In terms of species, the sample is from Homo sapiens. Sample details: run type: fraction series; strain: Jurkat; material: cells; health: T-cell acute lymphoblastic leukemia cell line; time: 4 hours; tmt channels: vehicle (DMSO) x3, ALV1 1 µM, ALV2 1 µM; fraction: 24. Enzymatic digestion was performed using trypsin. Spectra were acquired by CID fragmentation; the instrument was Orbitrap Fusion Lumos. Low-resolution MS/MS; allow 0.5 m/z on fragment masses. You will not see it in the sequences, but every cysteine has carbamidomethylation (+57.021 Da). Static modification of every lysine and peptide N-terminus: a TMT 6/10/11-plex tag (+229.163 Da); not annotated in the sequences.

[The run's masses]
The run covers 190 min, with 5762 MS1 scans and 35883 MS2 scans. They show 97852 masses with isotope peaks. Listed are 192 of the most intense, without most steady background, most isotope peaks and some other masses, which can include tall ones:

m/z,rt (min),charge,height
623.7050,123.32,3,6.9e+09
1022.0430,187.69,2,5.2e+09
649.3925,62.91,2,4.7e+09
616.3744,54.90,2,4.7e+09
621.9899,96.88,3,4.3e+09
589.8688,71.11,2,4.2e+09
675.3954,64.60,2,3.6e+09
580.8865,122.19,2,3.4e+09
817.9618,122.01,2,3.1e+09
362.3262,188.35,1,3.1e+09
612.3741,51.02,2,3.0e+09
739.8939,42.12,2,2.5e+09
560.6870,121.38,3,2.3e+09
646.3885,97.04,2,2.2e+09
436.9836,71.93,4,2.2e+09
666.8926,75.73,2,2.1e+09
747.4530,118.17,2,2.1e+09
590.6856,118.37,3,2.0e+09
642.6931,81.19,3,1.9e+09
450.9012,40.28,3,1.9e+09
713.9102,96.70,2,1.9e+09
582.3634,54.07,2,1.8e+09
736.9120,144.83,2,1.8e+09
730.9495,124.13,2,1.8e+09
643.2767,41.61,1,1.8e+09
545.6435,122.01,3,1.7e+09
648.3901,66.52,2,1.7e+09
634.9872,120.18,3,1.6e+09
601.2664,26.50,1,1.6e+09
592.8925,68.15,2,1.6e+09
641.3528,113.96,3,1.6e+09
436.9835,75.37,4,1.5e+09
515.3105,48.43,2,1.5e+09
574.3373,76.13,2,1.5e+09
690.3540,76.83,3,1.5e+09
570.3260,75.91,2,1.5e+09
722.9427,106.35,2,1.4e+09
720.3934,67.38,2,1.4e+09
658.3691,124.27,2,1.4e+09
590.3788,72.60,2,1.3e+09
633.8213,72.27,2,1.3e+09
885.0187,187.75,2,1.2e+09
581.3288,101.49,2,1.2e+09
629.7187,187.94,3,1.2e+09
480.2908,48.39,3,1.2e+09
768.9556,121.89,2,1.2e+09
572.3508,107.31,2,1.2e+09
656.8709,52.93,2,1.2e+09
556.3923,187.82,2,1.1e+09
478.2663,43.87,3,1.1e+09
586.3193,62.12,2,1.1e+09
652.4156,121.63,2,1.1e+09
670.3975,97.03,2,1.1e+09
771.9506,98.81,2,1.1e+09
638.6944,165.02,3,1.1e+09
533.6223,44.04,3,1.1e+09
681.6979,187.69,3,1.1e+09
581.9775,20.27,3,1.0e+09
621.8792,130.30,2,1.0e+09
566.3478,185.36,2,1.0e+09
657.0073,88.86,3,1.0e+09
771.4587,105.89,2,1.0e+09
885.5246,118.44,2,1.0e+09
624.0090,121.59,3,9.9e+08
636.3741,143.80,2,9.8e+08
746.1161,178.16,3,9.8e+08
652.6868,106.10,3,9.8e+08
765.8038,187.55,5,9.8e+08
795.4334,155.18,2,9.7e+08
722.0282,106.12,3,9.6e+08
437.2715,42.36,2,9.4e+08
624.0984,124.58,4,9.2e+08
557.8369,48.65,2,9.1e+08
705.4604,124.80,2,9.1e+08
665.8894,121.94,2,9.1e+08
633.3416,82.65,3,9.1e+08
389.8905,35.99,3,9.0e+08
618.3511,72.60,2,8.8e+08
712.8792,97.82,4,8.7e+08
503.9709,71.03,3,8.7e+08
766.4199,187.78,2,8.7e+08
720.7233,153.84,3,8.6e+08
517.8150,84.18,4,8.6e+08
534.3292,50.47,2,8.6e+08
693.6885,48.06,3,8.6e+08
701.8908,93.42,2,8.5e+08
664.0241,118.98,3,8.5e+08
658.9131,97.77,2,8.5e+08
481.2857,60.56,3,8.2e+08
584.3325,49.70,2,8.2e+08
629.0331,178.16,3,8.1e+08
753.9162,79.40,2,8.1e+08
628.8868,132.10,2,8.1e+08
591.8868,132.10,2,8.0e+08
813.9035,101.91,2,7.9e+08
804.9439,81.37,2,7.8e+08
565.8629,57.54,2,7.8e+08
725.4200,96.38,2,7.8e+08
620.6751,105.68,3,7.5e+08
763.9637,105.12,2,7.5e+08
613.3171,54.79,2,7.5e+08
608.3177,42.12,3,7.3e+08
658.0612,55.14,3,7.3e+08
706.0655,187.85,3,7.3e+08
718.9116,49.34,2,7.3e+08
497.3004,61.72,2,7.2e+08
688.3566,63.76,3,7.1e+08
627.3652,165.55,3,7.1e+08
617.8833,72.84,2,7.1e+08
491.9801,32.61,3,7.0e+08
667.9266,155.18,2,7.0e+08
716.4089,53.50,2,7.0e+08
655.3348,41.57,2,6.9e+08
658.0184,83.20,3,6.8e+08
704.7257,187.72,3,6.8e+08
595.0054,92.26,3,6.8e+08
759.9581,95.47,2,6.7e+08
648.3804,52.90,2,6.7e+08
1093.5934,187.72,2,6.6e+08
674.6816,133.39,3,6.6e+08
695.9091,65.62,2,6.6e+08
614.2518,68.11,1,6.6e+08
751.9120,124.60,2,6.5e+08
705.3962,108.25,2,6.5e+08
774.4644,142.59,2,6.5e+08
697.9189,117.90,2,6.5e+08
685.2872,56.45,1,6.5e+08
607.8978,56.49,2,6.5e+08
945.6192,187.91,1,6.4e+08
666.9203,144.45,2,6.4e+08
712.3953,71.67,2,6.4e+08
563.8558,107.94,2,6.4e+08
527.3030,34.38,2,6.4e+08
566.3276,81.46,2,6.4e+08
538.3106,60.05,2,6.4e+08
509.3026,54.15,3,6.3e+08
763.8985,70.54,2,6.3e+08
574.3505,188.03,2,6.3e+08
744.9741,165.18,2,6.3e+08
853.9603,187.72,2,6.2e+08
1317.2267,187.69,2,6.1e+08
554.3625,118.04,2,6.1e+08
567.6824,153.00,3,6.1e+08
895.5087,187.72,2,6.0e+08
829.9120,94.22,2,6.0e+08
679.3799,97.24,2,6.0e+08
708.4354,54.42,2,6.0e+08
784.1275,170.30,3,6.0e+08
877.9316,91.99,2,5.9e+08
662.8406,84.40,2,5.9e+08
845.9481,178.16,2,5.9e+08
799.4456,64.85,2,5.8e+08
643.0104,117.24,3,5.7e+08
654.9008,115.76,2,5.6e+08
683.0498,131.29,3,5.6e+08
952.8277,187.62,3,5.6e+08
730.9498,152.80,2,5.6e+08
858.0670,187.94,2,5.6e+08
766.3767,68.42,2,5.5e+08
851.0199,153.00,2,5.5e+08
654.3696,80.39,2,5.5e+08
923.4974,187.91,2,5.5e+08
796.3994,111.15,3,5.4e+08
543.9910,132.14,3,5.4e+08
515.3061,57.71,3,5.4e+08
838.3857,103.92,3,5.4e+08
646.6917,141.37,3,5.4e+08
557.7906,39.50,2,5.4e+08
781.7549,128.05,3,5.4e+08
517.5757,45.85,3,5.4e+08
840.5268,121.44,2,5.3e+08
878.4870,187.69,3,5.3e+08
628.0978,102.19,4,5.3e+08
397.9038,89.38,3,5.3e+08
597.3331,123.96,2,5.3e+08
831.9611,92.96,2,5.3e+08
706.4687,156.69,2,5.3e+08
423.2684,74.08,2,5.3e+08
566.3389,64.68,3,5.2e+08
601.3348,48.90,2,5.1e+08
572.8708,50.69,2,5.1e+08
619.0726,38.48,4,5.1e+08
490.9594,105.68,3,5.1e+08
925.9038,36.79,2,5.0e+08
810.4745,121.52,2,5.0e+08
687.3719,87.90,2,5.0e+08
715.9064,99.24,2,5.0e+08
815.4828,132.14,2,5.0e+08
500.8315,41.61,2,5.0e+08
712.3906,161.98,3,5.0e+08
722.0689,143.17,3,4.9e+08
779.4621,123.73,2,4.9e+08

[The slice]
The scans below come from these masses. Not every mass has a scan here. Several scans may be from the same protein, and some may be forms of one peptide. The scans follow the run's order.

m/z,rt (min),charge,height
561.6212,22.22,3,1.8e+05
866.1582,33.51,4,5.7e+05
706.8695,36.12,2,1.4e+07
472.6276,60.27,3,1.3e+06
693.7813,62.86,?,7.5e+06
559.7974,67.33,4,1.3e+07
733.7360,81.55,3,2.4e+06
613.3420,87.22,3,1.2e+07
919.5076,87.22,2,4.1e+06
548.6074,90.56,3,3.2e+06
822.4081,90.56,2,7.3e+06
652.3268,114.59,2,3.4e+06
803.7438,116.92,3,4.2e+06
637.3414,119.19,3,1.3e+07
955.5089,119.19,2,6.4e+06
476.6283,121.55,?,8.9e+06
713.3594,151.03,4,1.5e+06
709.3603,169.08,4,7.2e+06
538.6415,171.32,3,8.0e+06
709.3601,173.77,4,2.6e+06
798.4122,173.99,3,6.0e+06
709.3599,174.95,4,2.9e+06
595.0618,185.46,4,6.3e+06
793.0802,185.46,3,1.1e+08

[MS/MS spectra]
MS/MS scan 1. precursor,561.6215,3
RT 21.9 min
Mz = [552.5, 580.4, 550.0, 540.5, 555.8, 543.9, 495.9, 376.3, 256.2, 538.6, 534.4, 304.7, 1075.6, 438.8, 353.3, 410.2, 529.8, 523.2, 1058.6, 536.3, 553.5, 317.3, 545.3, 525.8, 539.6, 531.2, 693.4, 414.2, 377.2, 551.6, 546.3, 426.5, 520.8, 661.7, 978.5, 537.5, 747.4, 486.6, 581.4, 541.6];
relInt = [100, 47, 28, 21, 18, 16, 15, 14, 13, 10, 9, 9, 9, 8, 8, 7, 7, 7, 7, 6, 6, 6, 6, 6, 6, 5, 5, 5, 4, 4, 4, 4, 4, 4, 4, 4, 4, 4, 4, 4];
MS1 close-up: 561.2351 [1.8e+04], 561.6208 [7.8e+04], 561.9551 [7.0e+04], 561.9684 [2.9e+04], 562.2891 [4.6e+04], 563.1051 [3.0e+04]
Assignments: y3 +NSR at 376.3 | y4 +M(+15.99) at 523.2 | y5 +G at 580.4 | y6 +L at 693.4 | y10 at 978.5 | y11 +P at 1075.6 | y11^2 at 538.6 | b1 +S at 317.3 | b2 +P at 414.2 | b3^2 +P at 256.2 | b4^2 +P at 304.7 | b7^2 +PGG at 410.2 | b8^2 +G at 438.8 | b9^2 +N at 495.9 | b10^2 +L at 552.5 | parent-H2O^3 at 555.8 | y3+i at 377.2 | y5+i at 581.4
Match: SPPPPGGGNLGM(+15.99)NSR (near certain, 99%)
From: Myocyte-specific enhancer factor 2A (MEF2A, Q02078)

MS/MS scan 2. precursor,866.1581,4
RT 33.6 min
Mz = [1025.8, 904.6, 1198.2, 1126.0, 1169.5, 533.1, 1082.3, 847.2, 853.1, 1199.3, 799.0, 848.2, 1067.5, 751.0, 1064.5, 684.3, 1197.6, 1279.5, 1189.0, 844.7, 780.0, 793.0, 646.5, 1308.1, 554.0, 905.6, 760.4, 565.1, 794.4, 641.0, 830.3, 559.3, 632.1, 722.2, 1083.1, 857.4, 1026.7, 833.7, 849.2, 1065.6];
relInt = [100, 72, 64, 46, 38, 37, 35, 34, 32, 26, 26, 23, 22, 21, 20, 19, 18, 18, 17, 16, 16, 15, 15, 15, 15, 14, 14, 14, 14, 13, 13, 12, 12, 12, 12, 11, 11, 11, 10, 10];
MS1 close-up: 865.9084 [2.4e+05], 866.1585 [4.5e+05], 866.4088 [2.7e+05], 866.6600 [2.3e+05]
Assignments: y10 at 1064.5 | y10^2 at 533.1 | y16^3 at 565.1 | y17^2 +D at 904.6 | y19^2 +NQ at 1025.8 | y19^3 at 684.3 | y20^2 +I at 1082.3 | y21^2 +S at 1126.0 | y21^3 at 751.0 | y22^2 +S at 1169.5 | y22^3 at 780.0 | y23^2 +G at 1197.6 | y23^3 at 799.0 | y24^2 +Y at 1279.5 | y24^3 at 853.1 | y25^2 +G at 1308.1 | b3 +EEA at 559.3 | b4 +S at 646.5 | b5 +N at 760.4 | b8 +SGY at 1067.5 | b6-NH3 at 830.3 | y16^2 or b6 at 847.2 | y10+i at 1065.6
Match: EEASNSGYGSSINQDAGFHTN(+0.98)GTGHGNLRPR isolated at M+1 (toss-up, 55%)
From: RNA-binding protein 12B (RBM12B, Q8IXT5), if the peptide is right

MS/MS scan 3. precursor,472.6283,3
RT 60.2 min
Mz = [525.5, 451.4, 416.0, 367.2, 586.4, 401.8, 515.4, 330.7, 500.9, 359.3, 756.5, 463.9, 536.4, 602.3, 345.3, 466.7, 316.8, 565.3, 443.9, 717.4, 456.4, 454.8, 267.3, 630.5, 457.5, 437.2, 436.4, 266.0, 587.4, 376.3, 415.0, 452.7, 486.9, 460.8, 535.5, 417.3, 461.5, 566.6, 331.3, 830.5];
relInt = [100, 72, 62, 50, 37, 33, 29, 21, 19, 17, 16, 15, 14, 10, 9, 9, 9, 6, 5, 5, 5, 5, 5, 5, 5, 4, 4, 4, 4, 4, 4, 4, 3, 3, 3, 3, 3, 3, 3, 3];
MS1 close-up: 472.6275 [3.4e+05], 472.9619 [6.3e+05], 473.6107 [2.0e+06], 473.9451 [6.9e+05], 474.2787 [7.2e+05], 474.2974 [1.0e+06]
Assignments: y3 +VAR at 345.3 | y5 +VA at 515.4 | y6 +A at 586.4 | y8 +GI at 756.5 | y11^2 +PPV at 525.5 | b1 +H at 367.2 | b4^2 +PPV at 330.7 | b5 +G at 717.4 | b5^2 at 359.3 | b6 +I at 830.5 | b6^2 at 416.0 | b7^2 +A at 451.4 | b8^2 +V at 500.9 | b9^2 +A at 536.4 | a2 at 436.4 | parent-H2O^3 at 466.7 | y6+i at 587.4
Match: HPPVGIAVAVAR (near certain, 99%)
From: Trinucleotide repeat-containing gene 18 protein (TNRC18, O15417)

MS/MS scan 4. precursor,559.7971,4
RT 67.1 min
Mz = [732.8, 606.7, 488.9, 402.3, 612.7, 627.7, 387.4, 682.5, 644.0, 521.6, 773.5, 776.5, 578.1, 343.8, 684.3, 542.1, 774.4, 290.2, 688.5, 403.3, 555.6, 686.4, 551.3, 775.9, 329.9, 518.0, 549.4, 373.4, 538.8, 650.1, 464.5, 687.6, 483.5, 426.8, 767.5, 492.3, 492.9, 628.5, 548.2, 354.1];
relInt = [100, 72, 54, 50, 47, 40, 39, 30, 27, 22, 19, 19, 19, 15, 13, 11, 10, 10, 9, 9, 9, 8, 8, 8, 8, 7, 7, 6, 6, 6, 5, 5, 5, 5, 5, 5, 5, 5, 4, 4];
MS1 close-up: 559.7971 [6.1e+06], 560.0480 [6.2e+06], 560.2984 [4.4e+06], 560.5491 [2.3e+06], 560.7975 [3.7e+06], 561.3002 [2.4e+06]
Assignments: y2 +DR at 290.2 | y9^2 at 521.6 | y10^2 +L at 578.1 | y11^2 +V at 627.7 | y12^2 +I at 684.3 | y13^2 +P at 732.8 | y13^3 at 488.9 | y16^3 +FHS at 612.7 | b2 +GD at 402.3 | b3 +F at 549.4 | b4 +H at 686.4 | b4^2 at 343.8 | b5 +S at 773.5 | b5^2 at 387.4 | b8^2 +PIV at 542.1 | b15^3 or y16-H2O^3 at 606.7 | parent-H2O^4 at 555.6 | b2+i at 403.3 | b5+i at 774.4
Match: GDFHSPIVLGRPPNTEDR (near certain, 99%)
From: Myocyte-specific enhancer factor 2A (MEF2A, Q02078)

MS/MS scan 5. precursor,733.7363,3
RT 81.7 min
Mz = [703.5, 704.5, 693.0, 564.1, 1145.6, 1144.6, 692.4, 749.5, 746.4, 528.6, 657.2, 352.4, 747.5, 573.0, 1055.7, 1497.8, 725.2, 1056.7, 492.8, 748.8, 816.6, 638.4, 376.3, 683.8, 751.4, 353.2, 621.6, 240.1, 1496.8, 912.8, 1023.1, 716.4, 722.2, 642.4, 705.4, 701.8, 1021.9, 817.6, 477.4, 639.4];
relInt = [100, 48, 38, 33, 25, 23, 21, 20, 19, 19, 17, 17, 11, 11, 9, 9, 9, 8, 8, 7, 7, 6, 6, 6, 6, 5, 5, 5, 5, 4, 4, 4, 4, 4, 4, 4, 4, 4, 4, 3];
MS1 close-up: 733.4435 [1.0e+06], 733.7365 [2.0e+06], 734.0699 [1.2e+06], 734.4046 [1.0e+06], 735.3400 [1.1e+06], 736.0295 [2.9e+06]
Assignments: y1 +K at 376.3 | y2 +T at 477.4 | y4 +PE at 703.5 | y4^2 at 352.4 | y5 +I at 816.6 | y8 +PAA at 1055.7 | y8^2 at 528.6 | y9^2 +A at 564.1 | b5 at 746.4 | b9 at 1144.6 | b9^2 at 573.0 | b10^2 +P at 621.6 | b11^2 +A at 657.2 | b12^2 +A at 692.4 | b13 +I at 1496.8 | y4+i at 704.5 | b5+i at 747.5 | y5+i at 817.6
Match: N(+0.98)TNSVPETAPAAIPETK (toss-up, 45%); or NTN(+0.98)SVPETAPAAIPETK (toss-up, 40%)
These differ only in where the modification sits.
From: Double-stranded RNA-specific adenosine deaminase (ADAR, P55265)

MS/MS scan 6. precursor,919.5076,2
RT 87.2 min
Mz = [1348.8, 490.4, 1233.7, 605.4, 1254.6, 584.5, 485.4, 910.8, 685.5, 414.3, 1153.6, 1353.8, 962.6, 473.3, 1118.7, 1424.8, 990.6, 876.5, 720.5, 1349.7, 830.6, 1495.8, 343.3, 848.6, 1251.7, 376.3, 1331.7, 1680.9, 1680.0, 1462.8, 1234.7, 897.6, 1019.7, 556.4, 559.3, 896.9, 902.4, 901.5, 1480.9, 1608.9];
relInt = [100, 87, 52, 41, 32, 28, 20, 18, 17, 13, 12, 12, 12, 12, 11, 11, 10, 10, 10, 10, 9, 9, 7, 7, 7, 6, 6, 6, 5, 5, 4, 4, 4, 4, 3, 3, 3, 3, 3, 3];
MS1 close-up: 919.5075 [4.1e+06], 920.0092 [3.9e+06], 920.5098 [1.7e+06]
Assignments: y1 +K at 376.3 | y2 +N at 490.4 | y3 +N(+0.98) at 605.4 | y4 +D at 720.5 | y6 +GV at 876.5 | y7 +N at 990.6 | y8 +Y at 1153.6 | y9 +T at 1254.6 | y10 +V at 1353.8 | y11 +A at 1424.8 | y12 +A at 1495.8 | b1 +L at 343.3 | b2 +A at 414.3 | b3 +A at 485.4 | b4 +V at 584.5 | b5 +T at 685.5 | b6 +Y at 848.6 | b7 +N at 962.6 | b8 +G at 1019.7 | b9 +V at 1118.7 | b10 +D at 1233.7 | b11 +N(+0.98) at 1348.8 | b12 +N at 1462.8 | y2-NH3 at 473.3 | b6-H2O at 830.6 | b11-NH3 at 1331.7 | a4 at 556.4 | parent-H2O^2 at 910.8 | b10+i at 1234.7 | b11+i at 1349.7
Match: LAAVTYNGVDN(+0.98)NK (near certain, 99%)
From: Septin-7 (SEPTIN7, Q16181)

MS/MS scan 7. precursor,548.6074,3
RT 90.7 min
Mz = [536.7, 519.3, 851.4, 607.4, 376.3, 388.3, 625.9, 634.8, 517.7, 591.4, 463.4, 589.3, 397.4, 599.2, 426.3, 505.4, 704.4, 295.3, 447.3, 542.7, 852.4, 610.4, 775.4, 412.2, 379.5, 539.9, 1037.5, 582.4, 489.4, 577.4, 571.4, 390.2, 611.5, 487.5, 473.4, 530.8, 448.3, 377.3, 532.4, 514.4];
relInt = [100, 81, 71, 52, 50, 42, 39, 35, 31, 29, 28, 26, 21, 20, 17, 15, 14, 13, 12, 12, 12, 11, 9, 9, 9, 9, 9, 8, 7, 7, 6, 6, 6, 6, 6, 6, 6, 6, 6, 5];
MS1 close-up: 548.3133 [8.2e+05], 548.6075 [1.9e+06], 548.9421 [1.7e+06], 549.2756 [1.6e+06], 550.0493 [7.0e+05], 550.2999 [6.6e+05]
Assignments: y1 +K at 376.3 | y2 +S at 463.4 | y4 +GS at 607.4 | y5^2 +W at 397.4 | b1 +C at 390.2 | b2 +P at 487.5 | b4 +CG at 704.4 | b5 +F at 851.4 | b5^2 at 426.3 | b6 +W at 1037.5 | b6^2 at 519.3 | b8^2 +GS at 591.4 | b9^2 +S at 634.8 | y3-H2O at 532.4 | y4-H2O at 589.3 | y5-H2O at 775.4 | y5-H2O^2 at 388.3 | b8-H2O^2 at 582.4 | b9-H2O^2 at 625.9 | parent-H2O^3 at 542.7 | y1+i at 377.3 | b5+i at 852.4
Match: CPCGFWGSSK (near certain, 99%)
From: AN1-type zinc finger protein 3 (ZFAND3, Q9H8U3)

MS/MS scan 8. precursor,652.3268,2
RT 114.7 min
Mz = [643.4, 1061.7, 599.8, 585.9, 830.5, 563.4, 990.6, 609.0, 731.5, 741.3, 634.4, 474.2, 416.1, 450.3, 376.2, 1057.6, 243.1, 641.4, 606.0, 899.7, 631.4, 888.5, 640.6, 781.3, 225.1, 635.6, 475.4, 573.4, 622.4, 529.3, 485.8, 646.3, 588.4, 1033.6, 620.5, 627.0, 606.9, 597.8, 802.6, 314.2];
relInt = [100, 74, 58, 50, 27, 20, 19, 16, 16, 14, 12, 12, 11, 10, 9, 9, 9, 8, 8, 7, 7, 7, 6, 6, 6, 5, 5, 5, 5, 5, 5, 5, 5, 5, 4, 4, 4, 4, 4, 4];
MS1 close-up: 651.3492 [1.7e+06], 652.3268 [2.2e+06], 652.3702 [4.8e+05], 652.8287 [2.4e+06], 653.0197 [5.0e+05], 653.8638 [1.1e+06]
Assignments: y2 +HS at 243.1 | y3 +A at 314.2 | y4 +C at 474.2 | y5 +V at 573.4 | y7 +PA at 741.3 | y8 +F at 888.5 | b1 +W at 416.1 | b2 +F at 563.4 | b4 +PA at 731.5 | b5 +V at 830.5 | b6 +C at 990.6 | b7 +A at 1061.7 | b8^2 +H at 599.8 | y2-H2O at 225.1 | a5 at 802.6 | a7 at 1033.6 | parent-H2O^2 at 643.4
Match: WFPAVCAHS (near certain, 99%)
From: Double-stranded RNA-specific adenosine deaminase (ADAR, P55265)

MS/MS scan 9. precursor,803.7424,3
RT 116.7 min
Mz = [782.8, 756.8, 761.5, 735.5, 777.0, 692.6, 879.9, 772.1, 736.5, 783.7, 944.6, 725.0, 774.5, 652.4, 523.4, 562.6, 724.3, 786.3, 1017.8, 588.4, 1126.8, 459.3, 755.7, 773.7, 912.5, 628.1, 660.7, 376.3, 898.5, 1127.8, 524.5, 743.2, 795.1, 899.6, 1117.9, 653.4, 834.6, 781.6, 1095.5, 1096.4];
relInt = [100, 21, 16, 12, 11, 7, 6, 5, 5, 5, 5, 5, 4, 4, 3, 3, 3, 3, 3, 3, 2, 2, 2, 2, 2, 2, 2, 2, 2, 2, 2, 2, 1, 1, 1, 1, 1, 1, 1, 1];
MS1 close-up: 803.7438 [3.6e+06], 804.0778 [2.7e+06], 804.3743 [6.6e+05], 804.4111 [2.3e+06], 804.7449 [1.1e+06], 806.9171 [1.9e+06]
Assignments: y1 +K at 376.3 | y2 +M(+15.99) at 523.4 | y3 +E at 652.4 | b6^2 at 628.1 | b7^2 +E at 692.6 | b8^2 +Q at 756.8 | y3+i at 653.4
Match: KM(+15.99)EMEMEQVFEM(+15.99)K (toss-up, 55%); or KMEM(+15.99)EMEQVFEM(+15.99)K (long shot, 30%); or KMEMEM(+15.99)EQVFEM(+15.99)K (long shot, 10%)
These differ only in where the modification sits.
From: Septin-7 (SEPTIN7, Q16181)

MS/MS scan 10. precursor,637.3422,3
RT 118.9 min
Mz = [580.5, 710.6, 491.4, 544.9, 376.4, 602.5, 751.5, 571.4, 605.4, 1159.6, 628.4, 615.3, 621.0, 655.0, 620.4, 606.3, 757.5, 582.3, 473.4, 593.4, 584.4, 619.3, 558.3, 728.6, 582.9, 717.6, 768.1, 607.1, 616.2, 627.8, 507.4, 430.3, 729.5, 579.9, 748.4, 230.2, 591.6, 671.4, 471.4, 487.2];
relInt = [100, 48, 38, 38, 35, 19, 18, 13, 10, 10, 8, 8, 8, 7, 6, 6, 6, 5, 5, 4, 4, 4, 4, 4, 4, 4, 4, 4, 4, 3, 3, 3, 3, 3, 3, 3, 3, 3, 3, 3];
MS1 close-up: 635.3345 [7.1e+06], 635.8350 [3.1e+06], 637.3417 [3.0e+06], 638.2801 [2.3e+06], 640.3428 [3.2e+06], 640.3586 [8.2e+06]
Assignments: y1 +K at 376.4 | y2 +D at 491.4 | y4 +LF at 751.5 | y10^2 at 655.0 | b2 +IS at 430.3 | b4 +TA at 602.5 | b9^2 at 544.9 | b10 +A at 1159.6 | b10^2 at 580.5 | b12^2 +LF at 710.6 | b13^2 +D at 768.1 | y2-H2O at 473.4 | y3-H2O at 620.4 | b4-H2O at 584.4 | b8-H2O^2 at 507.4 | b10-H2O^2 at 571.4
Match: ISTAPCGDGALFDK (very likely, 90%)
From: Double-stranded RNA-specific adenosine deaminase (ADAR, P55265)

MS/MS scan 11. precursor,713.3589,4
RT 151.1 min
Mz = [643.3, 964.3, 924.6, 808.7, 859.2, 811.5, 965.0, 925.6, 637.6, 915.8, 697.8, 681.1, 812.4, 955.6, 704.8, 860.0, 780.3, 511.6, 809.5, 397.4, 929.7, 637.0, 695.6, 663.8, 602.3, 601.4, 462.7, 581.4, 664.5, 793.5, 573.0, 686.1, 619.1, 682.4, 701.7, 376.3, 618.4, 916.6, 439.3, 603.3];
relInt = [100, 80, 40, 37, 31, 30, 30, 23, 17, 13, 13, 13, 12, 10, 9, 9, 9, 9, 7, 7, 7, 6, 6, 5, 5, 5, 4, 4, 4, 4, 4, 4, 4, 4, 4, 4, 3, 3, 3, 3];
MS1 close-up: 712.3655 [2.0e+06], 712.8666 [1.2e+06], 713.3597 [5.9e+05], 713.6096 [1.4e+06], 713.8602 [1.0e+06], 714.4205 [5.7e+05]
Assignments: y13^2 at 780.3 | y14^2 +G at 808.7 | y15^2 +T at 859.2 | y16^2 +L at 915.8 | y17^2 +P at 964.3 | y17^3 at 643.3 | b3 +M(+15.99)GF at 581.4 | b4 +T at 682.4 | b5 +E at 811.5 | b6 +L at 924.6 | b7^2 +P at 511.6 | b5-H2O at 793.5 | y18^3 or b11-H2O^2 at 681.1 | b5+i at 812.4 | b6+i at 925.6
Match: M(+15.99)GFTELPLTGSTFHDQIAM(+15.99)LSHR (very likely, 90%)
From: a variant or close relative of Double-stranded RNA-specific adenosine deaminase (ADAR, P55265)

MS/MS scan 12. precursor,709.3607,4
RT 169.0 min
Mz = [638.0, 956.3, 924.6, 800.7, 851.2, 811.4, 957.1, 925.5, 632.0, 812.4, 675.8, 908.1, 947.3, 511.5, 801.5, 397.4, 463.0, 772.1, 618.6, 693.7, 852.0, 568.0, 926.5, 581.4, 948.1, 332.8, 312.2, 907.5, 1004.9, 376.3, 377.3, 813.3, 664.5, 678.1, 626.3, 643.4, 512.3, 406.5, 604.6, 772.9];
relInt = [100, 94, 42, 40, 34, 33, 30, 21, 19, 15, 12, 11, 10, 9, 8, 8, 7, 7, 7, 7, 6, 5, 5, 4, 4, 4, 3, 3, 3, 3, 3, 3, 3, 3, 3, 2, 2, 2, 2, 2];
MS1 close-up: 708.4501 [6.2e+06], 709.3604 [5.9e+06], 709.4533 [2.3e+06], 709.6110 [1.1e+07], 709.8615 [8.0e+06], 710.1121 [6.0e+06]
Compared with scan 11, this peptide measures about 15.99 Da lighter. Recurring here: that scan's b3, b5, b6 and b7^2. Moved by the same mass, divided by the ion's charge: that scan's y13^2 to 772.1, y14^2 to 800.7, y15^2 to 851.2, y17^2 to 956.3, y17^3 to 638.0.
Assignments: y2 +HR at 312.2 | y5 +MLS at 643.4 | y10^2 at 604.6 | y11^2 +F at 678.1 | y13^2 +ST at 772.1 | y14^2 +G at 800.7 | y15^2 +T at 851.2 | y17^2 +PL at 956.3 | y17^3 at 638.0 | y18^3 +L at 675.8 | b3 +M(+15.99)GF at 581.4 | b5 +TE at 811.4 | b6 +L at 924.6 | b7^2 +P at 511.5 | y17-H2O^2 at 947.3 | b4-H2O at 664.5 | b5+i at 812.4 | b6+i at 925.5
Match: M(+15.99)GFTELPLTGSTFHDQIAMLSHR (near certain, 99%)
From: a variant or close relative of Double-stranded RNA-specific adenosine deaminase (ADAR, P55265)

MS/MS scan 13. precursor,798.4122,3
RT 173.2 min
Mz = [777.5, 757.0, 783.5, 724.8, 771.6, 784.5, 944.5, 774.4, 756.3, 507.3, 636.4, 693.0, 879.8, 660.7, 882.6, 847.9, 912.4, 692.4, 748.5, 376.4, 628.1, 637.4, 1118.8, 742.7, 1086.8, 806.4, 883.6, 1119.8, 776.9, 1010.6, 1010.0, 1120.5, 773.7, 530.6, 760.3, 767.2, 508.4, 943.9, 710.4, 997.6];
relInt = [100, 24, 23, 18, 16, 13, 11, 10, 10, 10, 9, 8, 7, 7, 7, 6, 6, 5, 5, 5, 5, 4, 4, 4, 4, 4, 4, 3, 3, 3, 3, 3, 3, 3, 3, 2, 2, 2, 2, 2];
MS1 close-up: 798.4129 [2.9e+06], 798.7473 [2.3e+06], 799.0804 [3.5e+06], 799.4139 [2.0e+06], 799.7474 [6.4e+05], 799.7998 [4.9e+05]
Assignments: y1 +K at 376.4 | y2 +M at 507.3 | y3 +E at 636.4 | y4 +F at 783.5 | y5 +V at 882.6 | y6 +Q at 1010.6 | y10^2 at 774.4 | b6^2 at 628.1 | b7^2 +E at 692.4 | b8^2 +Q at 756.3 | y2+i at 508.4 | y3+i at 637.4 | y4+i at 784.5 | y5+i at 883.6
Match: KMEMEM(+15.99)EQVFEMK (toss-up, 45%); or KMEM(+15.99)EMEQVFEMK (toss-up, 40%); or KM(+15.99)EMEMEQVFEMK (long shot, 10%)
These differ only in where the modification sits.
From: Septin-7 (SEPTIN7, Q16181)

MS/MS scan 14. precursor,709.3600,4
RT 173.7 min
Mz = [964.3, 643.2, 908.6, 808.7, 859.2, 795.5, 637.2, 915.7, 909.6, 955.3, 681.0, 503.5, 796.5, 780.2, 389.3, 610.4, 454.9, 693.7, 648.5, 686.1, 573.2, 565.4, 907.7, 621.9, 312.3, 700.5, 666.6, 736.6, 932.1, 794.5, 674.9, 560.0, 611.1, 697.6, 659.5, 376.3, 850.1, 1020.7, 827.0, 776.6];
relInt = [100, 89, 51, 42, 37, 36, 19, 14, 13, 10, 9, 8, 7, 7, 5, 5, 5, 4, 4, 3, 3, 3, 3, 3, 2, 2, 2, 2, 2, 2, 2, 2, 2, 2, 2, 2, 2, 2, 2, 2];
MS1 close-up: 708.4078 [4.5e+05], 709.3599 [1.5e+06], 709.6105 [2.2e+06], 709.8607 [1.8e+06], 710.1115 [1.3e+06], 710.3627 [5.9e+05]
Relative to scan 11, the neutral mass is about 16.00 Da lighter. Shared peaks include that scan's y13^2, y14^2, y15^2, y16^2, y17^2 and y17^3. Shifted by that mass, divided by the ion's charge: scan 11's b3 to 565.4, b4 to 666.6, b5 to 795.5, b6 to 908.6, b7^2 to 503.5.
Assignments: y2 +HR at 312.3 | y11^2 at 686.1 | y12^2 +T at 736.6 | y13^2 +S at 780.2 | y14^2 +G at 808.7 | y15^2 +T at 859.2 | y15^3 at 573.2 | y16^2 +L at 915.7 | y17^2 +P at 964.3 | y17^3 at 643.2 | y18^3 +L at 681.0 | b3 +MGF at 565.4 | b4 +T at 666.6 | b5 +E at 795.5 | b6 +L at 908.6 | b7^2 +P at 503.5 | y17-H2O^2 at 955.3 | y17-H2O^3 at 637.2 | b4-H2O at 648.5 | b5+i at 796.5 | b6+i at 909.6
Match: MGFTELPLTGSTFHDQIAM(+15.99)LSHR (near certain, 99%)
From: a variant or close relative of Double-stranded RNA-specific adenosine deaminase (ADAR, P55265)

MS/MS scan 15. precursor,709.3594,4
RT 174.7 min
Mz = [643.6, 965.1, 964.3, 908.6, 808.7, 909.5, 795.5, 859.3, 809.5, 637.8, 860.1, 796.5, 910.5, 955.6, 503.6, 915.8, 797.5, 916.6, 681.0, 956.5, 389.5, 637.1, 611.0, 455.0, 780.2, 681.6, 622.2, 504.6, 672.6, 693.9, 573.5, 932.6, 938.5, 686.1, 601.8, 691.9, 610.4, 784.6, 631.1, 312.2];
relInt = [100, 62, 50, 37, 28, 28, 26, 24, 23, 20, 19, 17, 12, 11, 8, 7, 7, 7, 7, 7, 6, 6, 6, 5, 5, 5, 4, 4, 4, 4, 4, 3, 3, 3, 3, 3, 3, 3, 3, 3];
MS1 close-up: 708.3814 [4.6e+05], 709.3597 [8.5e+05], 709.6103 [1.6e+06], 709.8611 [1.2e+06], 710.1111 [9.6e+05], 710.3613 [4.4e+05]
The same precursor as scan 14. The peaks in common include that scan's b6, b7^2, y2, y11^2, y13^2, y14^2, y15^2 and y17^2.
Assignments: y2 +HR at 312.2 | y11^2 at 686.1 | y13^2 +ST at 780.2 | y14^2 +G at 808.7 | y15^2 +T at 859.3 | y17^2 +PL at 964.3 | b5 at 795.5 | b6 +L at 908.6 | b7^2 +P at 503.6 | b15^2 at 932.6 | b5+i at 796.5
Match: MGFTELPLTGSTFHDQIAM(+15.99)LSHR (very likely, 90%)
From: a variant or close relative of Double-stranded RNA-specific adenosine deaminase (ADAR, P55265)

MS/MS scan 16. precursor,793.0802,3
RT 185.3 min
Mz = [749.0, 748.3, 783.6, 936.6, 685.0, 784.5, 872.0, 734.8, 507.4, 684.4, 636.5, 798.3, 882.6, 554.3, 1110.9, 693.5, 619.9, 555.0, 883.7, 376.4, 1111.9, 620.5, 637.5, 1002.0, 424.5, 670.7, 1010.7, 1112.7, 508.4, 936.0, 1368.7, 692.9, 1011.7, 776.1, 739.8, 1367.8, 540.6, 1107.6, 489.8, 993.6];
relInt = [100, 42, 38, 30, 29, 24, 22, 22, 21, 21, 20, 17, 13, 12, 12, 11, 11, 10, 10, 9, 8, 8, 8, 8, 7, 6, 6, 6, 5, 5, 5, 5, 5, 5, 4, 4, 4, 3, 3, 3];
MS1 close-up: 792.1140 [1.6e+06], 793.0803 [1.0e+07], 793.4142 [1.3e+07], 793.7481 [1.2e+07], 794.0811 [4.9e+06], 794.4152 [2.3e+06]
Assignments: y1 +K at 376.4 | y2 +M at 507.4 | y3 +E at 636.5 | y4 +F at 783.6 | y5 +V at 882.6 | y6 +Q at 1010.7 | b3^2 +KME at 424.5 | b5 +ME at 1107.6 | b5^2 at 554.3 | b6^2 +M at 619.9 | b7 +E at 1367.8 | b7^2 at 684.4 | b8^2 +Q at 748.3 | b9^2 +V at 798.3 | b11^2 +FE at 936.0 | y2+i at 508.4 | y3+i at 637.5 | y4+i at 784.5 | y6+i at 1011.7
Match: KMEMEMEQVFEMK (near certain, 99%)
From: Septin-7 (SEPTIN7, Q16181)

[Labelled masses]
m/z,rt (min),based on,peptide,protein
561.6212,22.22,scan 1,SPPPPGGGNLGM(+15.99)NSR,MEF2A
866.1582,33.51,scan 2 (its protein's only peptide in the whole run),EEASNSGYGSSINQDAGFHTN(+0.98)GTGHGNLRPR isolated at M+1 (uncertain),"RBM12B, if the peptide is right (rests on one peptide)"
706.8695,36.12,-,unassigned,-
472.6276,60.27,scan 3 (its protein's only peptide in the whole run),HPPVGIAVAVAR,TNRC18 (rests on one peptide)
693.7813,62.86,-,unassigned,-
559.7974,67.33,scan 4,GDFHSPIVLGRPPNTEDR,MEF2A
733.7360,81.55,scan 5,N(+0.98)TNSVPETAPAAIPETK (site uncertain),ADAR
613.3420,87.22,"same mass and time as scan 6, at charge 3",LAAVTYNGVDN(+0.98)NK,SEPTIN7
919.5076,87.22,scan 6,LAAVTYNGVDN(+0.98)NK,SEPTIN7
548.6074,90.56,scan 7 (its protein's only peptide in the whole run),CPCGFWGSSK,ZFAND3 (rests on one peptide)
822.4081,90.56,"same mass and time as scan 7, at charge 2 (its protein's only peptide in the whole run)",CPCGFWGSSK,ZFAND3 (rests on one peptide)
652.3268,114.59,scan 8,WFPAVCAHS,ADAR
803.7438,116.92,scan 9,KM(+15.99)EMEMEQVFEM(+15.99)K (site uncertain),SEPTIN7
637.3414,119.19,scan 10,ISTAPCGDGALFDK,ADAR
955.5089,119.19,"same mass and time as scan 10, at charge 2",ISTAPCGDGALFDK,ADAR
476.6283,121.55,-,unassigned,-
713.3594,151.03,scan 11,M(+15.99)GFTELPLTGSTFHDQIAM(+15.99)LSHR,a variant or close relative of ADAR
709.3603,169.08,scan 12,M(+15.99)GFTELPLTGSTFHDQIAMLSHR,a variant or close relative of ADAR
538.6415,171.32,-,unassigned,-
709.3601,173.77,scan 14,MGFTELPLTGSTFHDQIAM(+15.99)LSHR,a variant or close relative of ADAR
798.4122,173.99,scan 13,KMEMEM(+15.99)EQVFEMK (site uncertain),SEPTIN7
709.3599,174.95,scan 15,MGFTELPLTGSTFHDQIAM(+15.99)LSHR,a variant or close relative of ADAR
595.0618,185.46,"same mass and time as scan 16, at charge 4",KMEMEMEQVFEMK,SEPTIN7
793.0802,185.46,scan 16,KMEMEMEQVFEMK,SEPTIN7

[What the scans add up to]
- Scans 1 and 4: 2 peptides of Myocyte-specific enhancer factor 2A (MEF2A, Q02078). These scans cover residues 255-269 and 475-492 of its 507 residues.
- Scans 5, 8, 10, 11, 12, 14 and 15: 4 peptides of Double-stranded RNA-specific adenosine deaminase (ADAR, P55265) or of its close relatives.
- Scans 6, 9, 13 and 16: 2 peptides of Septin-7 (SEPTIN7, Q16181). These scans cover residues 314-326 and 352-364 of its 437 residues.